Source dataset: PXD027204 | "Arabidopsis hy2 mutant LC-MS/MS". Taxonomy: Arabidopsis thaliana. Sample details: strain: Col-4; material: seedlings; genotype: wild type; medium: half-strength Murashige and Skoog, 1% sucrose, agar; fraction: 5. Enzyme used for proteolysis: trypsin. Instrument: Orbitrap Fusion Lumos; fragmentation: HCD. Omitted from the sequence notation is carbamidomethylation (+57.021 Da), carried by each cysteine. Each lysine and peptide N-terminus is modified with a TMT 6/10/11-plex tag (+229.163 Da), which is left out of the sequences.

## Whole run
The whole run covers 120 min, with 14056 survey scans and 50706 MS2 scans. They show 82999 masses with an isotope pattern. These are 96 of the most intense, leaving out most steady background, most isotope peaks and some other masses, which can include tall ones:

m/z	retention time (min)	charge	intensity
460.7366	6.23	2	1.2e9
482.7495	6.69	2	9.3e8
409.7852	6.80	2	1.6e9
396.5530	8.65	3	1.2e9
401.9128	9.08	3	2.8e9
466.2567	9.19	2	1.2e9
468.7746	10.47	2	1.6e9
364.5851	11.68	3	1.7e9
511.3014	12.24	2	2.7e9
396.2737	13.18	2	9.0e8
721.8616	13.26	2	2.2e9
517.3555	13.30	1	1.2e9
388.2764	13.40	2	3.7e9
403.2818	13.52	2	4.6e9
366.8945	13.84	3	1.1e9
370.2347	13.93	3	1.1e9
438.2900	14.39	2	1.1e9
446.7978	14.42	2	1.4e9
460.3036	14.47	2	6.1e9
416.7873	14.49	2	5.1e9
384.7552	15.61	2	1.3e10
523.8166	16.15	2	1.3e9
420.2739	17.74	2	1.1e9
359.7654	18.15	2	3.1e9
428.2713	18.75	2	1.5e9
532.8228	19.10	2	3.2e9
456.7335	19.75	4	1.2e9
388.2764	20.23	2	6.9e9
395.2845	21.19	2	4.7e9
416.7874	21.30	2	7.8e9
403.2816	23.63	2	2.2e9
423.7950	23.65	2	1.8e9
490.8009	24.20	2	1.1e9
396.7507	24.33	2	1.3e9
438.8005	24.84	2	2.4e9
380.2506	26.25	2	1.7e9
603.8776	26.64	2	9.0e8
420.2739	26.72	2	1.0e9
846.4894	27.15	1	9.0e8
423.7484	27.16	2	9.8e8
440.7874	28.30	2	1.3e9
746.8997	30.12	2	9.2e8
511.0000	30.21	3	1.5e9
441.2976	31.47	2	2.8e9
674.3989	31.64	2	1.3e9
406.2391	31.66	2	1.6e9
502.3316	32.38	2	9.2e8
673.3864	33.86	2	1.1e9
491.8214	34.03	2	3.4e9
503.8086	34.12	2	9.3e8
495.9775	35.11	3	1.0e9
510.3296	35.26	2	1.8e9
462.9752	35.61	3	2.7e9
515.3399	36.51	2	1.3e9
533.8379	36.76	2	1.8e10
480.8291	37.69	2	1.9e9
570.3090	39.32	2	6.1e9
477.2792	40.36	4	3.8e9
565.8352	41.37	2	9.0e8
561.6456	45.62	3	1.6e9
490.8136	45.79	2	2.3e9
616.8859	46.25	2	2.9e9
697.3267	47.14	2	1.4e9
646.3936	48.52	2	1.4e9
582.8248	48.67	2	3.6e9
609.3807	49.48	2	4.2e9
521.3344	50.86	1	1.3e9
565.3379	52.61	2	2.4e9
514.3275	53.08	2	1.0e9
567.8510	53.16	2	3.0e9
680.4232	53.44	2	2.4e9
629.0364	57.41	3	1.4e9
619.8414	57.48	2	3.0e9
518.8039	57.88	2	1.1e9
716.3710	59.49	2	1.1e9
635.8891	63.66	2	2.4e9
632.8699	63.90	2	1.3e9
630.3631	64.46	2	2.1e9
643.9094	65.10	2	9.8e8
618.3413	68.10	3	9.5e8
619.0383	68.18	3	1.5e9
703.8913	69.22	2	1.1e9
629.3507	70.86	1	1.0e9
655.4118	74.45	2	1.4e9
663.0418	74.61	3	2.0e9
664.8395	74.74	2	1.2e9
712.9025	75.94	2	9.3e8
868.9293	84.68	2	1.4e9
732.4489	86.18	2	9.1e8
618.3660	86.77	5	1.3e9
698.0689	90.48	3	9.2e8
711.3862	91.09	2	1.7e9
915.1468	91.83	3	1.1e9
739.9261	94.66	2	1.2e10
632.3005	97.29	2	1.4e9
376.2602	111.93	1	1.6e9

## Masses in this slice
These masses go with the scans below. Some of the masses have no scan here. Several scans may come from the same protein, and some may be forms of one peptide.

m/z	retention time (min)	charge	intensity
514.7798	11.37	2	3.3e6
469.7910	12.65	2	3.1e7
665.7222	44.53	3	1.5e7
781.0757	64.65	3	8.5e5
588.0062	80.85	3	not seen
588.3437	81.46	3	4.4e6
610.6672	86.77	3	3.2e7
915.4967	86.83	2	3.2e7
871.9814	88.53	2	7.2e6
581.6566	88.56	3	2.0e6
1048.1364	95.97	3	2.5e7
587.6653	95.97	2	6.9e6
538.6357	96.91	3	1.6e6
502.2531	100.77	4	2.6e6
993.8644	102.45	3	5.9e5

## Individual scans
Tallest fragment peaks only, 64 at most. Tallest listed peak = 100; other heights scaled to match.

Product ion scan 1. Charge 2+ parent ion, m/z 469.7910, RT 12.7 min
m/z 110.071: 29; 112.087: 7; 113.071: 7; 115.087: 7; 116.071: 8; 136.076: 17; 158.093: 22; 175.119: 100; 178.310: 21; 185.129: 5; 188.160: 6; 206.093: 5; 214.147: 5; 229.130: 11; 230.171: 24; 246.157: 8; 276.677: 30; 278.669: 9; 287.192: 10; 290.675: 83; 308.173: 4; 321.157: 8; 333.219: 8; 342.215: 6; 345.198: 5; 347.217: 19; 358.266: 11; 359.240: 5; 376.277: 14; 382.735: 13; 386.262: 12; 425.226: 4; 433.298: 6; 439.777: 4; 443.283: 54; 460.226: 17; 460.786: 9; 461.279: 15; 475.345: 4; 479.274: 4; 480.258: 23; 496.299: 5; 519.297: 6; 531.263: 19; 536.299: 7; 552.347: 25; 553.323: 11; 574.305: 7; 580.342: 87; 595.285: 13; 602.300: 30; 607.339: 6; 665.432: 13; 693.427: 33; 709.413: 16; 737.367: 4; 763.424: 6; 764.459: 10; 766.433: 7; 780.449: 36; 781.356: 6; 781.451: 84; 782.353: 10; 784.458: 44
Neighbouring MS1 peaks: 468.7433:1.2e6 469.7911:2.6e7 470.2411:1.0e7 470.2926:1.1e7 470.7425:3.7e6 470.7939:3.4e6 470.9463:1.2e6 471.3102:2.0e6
Putative IDs:
1. GVGHLAR - 60%
2. GVGHIAR - 40%
Fragment ions (best match):
110.071 H immonium
112.087 R-NH3 immonium
158.093 y1-NH3
175.119 y1
185.129 int LA
229.130 y2-NH3
230.171 tag ion
246.157 y2
287.192 b1
290.675 b4++
308.173 int GHL
342.215 y3-NH3
347.217 b5++
358.266 a2
359.240 y3
382.735 b6++
386.262 b2
443.283 b3
460.786 prec-H2O++
461.279 prec-NH3++
479.274 y4-NH3
496.299 y4
536.299 y5-NH3
552.347 a4
553.323 y5
580.342 b4
665.432 a5
693.427 b5
764.459 b6

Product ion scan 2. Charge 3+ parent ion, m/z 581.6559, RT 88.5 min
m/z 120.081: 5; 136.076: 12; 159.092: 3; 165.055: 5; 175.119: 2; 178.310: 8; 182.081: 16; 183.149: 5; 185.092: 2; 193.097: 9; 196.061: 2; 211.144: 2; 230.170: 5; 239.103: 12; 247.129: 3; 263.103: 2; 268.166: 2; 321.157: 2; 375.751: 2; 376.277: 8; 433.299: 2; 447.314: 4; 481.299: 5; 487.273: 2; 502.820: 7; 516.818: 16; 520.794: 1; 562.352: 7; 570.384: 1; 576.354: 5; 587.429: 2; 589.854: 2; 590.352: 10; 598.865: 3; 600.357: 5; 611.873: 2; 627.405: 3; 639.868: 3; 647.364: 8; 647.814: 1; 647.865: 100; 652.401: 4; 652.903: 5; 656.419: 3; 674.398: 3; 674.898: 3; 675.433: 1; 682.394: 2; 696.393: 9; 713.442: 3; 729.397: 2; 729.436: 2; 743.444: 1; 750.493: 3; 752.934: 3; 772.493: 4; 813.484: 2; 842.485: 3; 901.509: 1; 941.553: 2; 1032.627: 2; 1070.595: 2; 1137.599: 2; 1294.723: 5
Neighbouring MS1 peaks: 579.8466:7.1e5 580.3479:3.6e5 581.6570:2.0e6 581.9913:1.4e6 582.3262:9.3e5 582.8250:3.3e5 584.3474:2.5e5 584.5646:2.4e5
Putative IDs:
1. KYPGGAFDPLGY - 99%
Fragment ions:
120.081 F immonium
136.076 Y immonium
182.081 y1
183.149 int PL-CO
211.144 int PL
230.170 tag ion
239.103 y2
263.103 int FD
268.166 int PLG
375.751 b2++
481.299 b5++
516.818 b6++
587.429 b1
590.352 b7++
647.865 b8++
696.393 b9++
750.493 b2
752.934 b10++
1032.627 b6
1294.723 b8

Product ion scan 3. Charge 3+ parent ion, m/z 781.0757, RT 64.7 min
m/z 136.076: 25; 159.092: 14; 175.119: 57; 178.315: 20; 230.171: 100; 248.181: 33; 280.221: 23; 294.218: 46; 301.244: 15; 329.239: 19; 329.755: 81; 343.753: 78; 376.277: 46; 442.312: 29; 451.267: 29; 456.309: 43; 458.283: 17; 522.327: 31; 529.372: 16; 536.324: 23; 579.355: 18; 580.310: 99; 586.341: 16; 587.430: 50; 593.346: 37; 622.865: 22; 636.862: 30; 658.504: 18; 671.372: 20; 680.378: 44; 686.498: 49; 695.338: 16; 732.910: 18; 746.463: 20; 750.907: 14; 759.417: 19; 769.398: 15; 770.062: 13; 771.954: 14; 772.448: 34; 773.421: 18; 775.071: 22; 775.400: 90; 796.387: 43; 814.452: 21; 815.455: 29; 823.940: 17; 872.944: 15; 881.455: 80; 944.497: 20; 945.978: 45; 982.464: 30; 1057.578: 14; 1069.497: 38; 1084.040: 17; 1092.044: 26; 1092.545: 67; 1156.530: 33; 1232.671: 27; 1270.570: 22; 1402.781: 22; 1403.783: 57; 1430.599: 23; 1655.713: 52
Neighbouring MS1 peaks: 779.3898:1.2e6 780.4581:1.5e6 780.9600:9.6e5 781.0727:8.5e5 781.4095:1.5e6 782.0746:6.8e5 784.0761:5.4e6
Putative IDs:
1. KVPQCNSSWTDEYIR - 99%
Fragment ions:
136.076 Y immonium
159.092 W immonium
175.119 y1
230.171 tag ion
294.218 b1++
343.753 b2++
451.267 y3
456.309 b4++
536.324 b5++
580.310 y4
587.430 b1
593.346 b6++
636.862 b7++
658.504 a2
671.372 b8-H2O++
680.378 b8++
686.498 b2
695.338 y5
773.421 b9++
775.071 prec-H2O+++
775.400 prec-NH3+++
796.387 y6
823.940 b10++
872.944 b11-NH3++
881.455 b11++
945.978 b12++
982.464 y7
1069.497 y8
1156.530 y9
1270.570 y10
1430.599 y11
1655.713 y13

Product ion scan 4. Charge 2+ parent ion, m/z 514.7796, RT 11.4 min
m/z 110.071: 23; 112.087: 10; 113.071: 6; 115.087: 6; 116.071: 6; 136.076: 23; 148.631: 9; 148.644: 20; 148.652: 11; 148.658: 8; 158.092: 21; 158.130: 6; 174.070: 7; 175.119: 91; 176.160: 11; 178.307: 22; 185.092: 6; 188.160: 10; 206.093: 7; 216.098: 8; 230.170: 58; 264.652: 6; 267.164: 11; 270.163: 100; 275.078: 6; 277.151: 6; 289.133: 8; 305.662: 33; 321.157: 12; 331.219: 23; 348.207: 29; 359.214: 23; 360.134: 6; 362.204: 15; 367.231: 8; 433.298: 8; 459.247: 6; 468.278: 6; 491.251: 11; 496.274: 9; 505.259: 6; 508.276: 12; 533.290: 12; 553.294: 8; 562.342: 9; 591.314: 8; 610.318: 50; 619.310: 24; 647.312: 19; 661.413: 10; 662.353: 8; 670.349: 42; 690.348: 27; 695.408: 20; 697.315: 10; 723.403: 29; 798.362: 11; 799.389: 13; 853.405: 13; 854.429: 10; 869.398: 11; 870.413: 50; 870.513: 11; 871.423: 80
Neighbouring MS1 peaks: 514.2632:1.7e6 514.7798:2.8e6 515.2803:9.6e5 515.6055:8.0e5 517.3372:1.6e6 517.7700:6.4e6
Putative IDs:
1. EHGGIMR - 99%
Fragment ions:
110.071 H immonium
112.087 R-NH3 immonium
158.092 y1-NH3
175.119 y1
230.170 tag ion
289.133 y2-NH3
305.662 b4++
331.219 a1
359.214 b1
362.204 b5++
468.278 a2
496.274 b2
533.290 y5
553.294 b3
610.318 b4
670.349 y6
695.408 a5
723.403 b5

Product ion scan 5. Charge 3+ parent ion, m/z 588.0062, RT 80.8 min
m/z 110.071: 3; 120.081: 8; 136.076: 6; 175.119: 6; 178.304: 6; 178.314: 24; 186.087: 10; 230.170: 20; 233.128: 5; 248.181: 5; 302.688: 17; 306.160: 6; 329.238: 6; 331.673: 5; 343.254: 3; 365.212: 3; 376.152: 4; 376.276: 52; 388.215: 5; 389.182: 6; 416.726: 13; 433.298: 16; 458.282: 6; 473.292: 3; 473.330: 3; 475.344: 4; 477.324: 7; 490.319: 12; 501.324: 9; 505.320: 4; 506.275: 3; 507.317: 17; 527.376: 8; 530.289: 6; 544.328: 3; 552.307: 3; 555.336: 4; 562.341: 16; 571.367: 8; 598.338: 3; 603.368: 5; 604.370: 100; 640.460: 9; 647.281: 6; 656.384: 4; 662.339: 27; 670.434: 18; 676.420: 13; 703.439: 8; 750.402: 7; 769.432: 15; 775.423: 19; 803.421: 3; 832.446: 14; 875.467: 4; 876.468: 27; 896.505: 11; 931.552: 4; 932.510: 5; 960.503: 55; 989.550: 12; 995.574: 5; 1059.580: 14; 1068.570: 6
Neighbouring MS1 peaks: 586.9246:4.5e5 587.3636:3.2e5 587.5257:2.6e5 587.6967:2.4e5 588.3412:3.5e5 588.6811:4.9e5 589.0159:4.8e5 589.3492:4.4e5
Putative IDs:
1. LM(+15.99)GDLGQVVPMK - 99%
Fragment ions:
186.087 int GQ
230.170 tag ion
302.688 y3++
343.254 b1
376.276 y1
507.317 y2
598.338 b4-CH4SO
604.370 y3
662.339 b4
703.439 y4
775.423 b5
832.446 b6
896.505 b7-CH4SO
932.510 a7
960.503 b7
995.574 b8-CH4SO
1059.580 b8
Probable co-eluting peptide: VPEVDLEGMEGK/3 at m/z 587.66, with y2 433.298, b3 555.336, y3 562.341, y5 750.402, b5 769.432

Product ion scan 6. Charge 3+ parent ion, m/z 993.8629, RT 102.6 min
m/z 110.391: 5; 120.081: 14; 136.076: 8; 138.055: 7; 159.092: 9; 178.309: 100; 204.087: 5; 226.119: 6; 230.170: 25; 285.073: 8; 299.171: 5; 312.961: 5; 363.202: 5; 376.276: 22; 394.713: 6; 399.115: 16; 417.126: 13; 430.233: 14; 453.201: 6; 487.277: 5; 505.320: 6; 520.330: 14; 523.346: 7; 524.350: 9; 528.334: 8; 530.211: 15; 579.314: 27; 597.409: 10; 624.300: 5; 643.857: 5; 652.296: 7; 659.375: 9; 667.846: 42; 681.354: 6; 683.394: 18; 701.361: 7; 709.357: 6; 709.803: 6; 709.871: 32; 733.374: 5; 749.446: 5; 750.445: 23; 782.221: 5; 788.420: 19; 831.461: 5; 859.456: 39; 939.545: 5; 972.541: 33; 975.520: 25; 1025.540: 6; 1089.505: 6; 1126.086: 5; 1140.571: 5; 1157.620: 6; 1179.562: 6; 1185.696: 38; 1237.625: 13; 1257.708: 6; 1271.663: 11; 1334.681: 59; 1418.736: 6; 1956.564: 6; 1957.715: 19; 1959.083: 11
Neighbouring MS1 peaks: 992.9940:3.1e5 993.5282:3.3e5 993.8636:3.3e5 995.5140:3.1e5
Putative IDs:
1. LANMEALNANFLIPPDENVYSGK at M+1 - 99%
Fragment ions:
120.081 F immonium
136.076 Y immonium
230.170 tag ion
299.171 int ALN
376.276 y1
520.330 y3
528.334 b3
652.296 int PPDENV
659.375 b4
667.846 y10++
683.394 y4
788.420 b5
831.461 a6
859.456 b6
972.541 b7
1025.540 y7
1140.571 y8
1157.620 b9
1237.625 y9
1271.663 b10
1334.681 y10
1418.736 b11

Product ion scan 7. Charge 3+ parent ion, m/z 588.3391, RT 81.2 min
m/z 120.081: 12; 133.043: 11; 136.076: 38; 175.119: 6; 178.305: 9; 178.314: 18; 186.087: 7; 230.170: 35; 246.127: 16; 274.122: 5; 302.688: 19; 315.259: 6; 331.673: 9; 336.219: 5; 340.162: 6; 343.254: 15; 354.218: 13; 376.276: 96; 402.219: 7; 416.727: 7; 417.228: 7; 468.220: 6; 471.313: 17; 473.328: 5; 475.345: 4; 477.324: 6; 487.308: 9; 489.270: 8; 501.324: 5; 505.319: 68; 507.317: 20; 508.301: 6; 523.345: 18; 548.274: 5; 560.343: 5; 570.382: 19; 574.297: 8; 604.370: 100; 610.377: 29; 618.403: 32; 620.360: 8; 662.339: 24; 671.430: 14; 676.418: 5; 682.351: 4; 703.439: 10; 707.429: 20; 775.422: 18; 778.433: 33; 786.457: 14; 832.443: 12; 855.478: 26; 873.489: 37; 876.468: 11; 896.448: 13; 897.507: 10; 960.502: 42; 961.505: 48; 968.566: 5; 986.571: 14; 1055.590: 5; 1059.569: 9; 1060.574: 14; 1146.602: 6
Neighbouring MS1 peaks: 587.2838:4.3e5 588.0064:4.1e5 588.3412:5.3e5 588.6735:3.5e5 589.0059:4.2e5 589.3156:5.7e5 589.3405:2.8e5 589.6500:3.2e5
Putative IDs:
1. LM(+15.99)GDLGQVVPMK at M+1 - 99%
Fragment ions:
230.170 tag ion
302.688 y3++
315.259 a1
343.254 b1
376.276 y1
507.317 y2
604.370 y3
662.339 b4
703.439 y4
775.422 b5
832.443 b6
960.502 b7
961.505 b7 isotope
1059.569 b8
1060.574 b8 isotope

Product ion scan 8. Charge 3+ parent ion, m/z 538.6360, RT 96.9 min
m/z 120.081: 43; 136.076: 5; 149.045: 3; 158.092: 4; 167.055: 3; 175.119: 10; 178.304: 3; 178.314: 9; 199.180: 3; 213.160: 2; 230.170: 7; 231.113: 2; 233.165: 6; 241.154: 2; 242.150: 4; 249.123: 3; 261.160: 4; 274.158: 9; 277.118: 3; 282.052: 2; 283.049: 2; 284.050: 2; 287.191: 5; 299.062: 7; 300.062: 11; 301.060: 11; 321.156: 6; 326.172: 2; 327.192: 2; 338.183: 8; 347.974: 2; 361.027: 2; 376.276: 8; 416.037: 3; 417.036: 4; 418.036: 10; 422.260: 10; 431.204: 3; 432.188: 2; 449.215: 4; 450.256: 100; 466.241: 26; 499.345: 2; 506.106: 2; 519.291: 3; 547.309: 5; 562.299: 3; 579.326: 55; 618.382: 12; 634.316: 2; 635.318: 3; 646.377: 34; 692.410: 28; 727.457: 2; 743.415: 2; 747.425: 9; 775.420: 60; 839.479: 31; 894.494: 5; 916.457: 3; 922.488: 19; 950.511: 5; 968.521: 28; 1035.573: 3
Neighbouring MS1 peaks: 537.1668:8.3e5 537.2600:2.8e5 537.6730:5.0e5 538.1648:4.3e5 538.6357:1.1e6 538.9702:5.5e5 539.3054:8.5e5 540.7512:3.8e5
Putative IDs:
1. GYPVEFLIQYR - 99%
Fragment ions:
120.081 F immonium
136.076 Y immonium
158.092 y1-NH3
175.119 y1
230.170 tag ion
233.165 int FL-CO
242.150 int IQ
249.123 int EF-CO
261.160 int FL
277.118 int EF
287.191 b1
321.156 y2-NH3
326.172 int PVE
338.183 y2
422.260 a2
449.215 y3-NH3
450.256 b2
466.241 y3
547.309 b3
562.299 y4-NH3
579.326 y4
618.382 a4
646.377 b4
692.410 y5
747.425 a5
775.420 b5
839.479 y6
894.494 a6
922.488 b6
950.511 y7-H2O
968.521 y7
1035.573 b7

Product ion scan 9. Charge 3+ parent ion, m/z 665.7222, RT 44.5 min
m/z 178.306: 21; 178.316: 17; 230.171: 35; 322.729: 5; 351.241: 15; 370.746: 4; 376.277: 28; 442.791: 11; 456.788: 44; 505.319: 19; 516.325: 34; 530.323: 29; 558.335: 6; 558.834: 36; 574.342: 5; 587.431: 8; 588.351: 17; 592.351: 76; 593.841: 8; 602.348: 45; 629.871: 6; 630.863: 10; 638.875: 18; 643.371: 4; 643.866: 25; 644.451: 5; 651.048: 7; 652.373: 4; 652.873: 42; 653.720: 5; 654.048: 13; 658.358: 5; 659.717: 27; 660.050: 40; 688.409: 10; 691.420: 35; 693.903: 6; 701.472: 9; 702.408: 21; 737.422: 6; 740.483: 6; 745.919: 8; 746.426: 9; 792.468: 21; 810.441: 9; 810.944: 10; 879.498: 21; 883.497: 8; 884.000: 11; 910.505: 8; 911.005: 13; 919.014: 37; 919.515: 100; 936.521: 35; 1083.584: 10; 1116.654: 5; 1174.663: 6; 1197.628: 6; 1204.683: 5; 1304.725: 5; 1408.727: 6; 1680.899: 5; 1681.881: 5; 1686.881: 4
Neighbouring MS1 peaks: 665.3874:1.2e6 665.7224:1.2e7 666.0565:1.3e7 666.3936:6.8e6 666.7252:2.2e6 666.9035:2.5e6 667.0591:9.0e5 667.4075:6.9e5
Putative IDs:
1. KGGPNFGSTVSEK - 99%
Fragment ions:
230.171 tag ion
322.729 b2++
351.241 b3++
376.277 y1
456.788 b5++
505.319 y2
530.323 b6++
558.834 b7++
574.342 y3-H2O
587.431 b1
592.351 y3
593.841 b8-NH3++
602.348 b8++
643.866 b9-H2O++
644.451 b2
652.873 b9++
659.717 prec-H2O+++
660.050 prec-NH3+++
691.420 y4
701.472 b3
702.408 b10++
745.919 b11++
746.426 b11++ isotope
792.468 y5
810.441 b12++
810.944 b12++ isotope
879.498 y6
936.521 y7
1083.584 y8
1116.654 b7
1197.628 y9
1408.727 y12

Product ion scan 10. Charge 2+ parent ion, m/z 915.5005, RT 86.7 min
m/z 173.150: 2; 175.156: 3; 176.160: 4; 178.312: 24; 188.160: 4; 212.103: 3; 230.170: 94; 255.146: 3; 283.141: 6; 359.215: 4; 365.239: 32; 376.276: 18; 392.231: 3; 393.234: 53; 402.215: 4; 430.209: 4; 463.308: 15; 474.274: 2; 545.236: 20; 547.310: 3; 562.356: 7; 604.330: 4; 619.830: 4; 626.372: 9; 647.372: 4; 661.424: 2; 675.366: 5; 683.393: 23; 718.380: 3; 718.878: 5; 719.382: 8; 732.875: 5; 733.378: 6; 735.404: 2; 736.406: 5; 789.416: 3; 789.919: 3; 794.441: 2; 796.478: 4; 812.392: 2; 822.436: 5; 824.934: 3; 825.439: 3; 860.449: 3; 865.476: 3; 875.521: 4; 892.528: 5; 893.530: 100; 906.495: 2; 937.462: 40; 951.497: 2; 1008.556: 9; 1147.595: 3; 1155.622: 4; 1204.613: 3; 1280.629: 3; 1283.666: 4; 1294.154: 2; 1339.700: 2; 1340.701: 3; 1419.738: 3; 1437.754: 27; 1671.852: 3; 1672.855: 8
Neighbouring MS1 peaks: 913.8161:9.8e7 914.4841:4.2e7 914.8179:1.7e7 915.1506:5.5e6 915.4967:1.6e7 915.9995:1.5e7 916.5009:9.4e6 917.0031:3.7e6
Putative IDs:
1. YPGGAFDPLGYSK - 99%
Fragment ions:
212.103 int PGG
230.170 tag ion
283.141 int PGGA
365.239 a1
376.276 y1
393.234 b1
430.209 int PGGAF
463.308 y2
545.236 int PGGAFD
547.310 b3
604.330 b4
626.372 y3
647.372 a5
675.366 b5
683.393 y4
719.382 y12++
794.441 a6
796.478 y5
822.436 b6
875.521 y6-H2O
893.530 y6
906.495 prec-H2O++
937.462 b7
1008.556 y7
1147.595 b9
1155.622 y8
1204.613 b10
1340.701 y11
1419.738 y12-H2O
1437.754 y12

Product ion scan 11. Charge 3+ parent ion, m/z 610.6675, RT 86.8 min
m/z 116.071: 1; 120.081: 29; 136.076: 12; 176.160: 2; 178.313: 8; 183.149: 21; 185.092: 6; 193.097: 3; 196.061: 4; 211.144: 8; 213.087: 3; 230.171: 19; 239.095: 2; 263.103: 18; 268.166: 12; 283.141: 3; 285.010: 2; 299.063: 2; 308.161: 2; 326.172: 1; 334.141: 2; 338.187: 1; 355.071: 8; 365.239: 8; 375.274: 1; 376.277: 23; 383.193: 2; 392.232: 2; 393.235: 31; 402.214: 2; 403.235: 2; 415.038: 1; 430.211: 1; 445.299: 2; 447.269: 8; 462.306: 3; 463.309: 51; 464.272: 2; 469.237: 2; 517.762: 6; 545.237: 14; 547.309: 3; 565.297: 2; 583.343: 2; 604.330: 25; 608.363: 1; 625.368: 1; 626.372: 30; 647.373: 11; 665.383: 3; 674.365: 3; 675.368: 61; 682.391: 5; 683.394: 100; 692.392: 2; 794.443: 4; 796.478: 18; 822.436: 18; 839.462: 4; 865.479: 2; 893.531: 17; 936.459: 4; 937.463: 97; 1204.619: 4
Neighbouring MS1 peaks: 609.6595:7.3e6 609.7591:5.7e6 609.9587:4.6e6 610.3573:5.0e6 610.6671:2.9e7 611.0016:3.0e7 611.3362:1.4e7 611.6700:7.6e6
Same neutral mass as scan 10, at another charge and at about the same time. Recurring here: scan 10's b7, b10, y1, y2, y3, y4, y5 and y6.
Putative IDs:
1. YPGGAFDPLGYSK - 99%
Fragment ions:
120.081 F immonium
136.076 Y immonium
183.149 int PL-CO
185.092 int DP-CO
211.144 int PL
213.087 int DP
230.171 tag ion
263.103 int FD
268.166 int PLG
283.141 int PGGA
326.172 int DPL
334.141 int AFD
365.239 a1
376.277 y1
383.193 int DPLG
393.235 b1
430.211 int PGGAF
445.299 y2-H2O
447.269 y6++
463.309 y2
545.237 int PGGAFD
547.309 b3
604.330 b4
608.363 y3-H2O
626.372 y3
647.373 a5
665.383 y4-H2O
675.368 b5
683.394 y4
794.443 a6
796.478 y5
822.436 b6
893.531 y6
937.463 b7
1204.619 b10

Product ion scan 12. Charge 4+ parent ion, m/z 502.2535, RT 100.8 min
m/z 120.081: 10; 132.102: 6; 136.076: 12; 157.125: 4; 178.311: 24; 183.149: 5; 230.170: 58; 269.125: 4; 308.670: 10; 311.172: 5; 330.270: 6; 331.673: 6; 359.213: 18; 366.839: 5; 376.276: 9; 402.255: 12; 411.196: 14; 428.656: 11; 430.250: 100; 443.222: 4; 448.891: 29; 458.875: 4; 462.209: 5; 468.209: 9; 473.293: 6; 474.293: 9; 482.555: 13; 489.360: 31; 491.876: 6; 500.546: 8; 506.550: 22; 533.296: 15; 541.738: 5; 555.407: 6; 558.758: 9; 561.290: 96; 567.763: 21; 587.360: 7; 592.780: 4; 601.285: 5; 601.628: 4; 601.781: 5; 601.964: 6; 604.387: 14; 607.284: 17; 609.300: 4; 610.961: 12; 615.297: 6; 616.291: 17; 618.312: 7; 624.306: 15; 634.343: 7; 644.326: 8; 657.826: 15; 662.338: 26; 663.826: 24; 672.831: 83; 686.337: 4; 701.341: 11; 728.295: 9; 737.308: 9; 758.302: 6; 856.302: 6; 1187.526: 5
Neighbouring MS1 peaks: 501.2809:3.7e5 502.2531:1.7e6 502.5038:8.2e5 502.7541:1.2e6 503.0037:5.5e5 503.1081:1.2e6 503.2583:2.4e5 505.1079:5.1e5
Putative IDs: no peptide assigned

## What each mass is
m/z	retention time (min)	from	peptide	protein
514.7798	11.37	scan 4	EHGGIMR	At2g20360
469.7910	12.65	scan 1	GVGHLAR (I or L uncertain)	At2g20360 (or a close relative)
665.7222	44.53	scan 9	KGGPNFGSTVSEK	At2g20360
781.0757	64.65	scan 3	KVPQCNSSWTDEYIR	At3g13930
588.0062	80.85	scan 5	LM(+15.99)GDLGQVVPMK	At2g20360
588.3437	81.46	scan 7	LM(+15.99)GDLGQVVPMK at M+1	At2g20360
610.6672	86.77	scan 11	YPGGAFDPLGYSK	LHCA1
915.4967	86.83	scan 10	YPGGAFDPLGYSK	LHCA1
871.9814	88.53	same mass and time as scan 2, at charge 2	KYPGGAFDPLGY	LHCA1
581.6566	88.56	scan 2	KYPGGAFDPLGY	LHCA1
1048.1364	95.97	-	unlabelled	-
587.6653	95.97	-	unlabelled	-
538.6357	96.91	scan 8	GYPVEFLIQYR	At2g20360
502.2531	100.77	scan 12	unlabelled	-
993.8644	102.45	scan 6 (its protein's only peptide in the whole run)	LANMEALNANFLIPPDENVYSGK at M+1	SAE1A (rests on one peptide)

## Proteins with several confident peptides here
- Scans 1, 4, 5, 7, 8 and 9: 5 peptides of NADH dehydrogenase [ubiquinone] 1 alpha subcomplex subunit 9, mitochondrial (At2g20360, Q9SK66). These scans cover residues 51-57, 111-122, 173-179 and 372-395 of its 402 residues. 1 of the peptides could also come from a close relative.
- Scans 2, 10 and 11: 2 peptides of Chlorophyll a-b binding protein 6, chloroplastic (LHCA1, Q01667). These scans cover residues 166-179 of its 241 residues.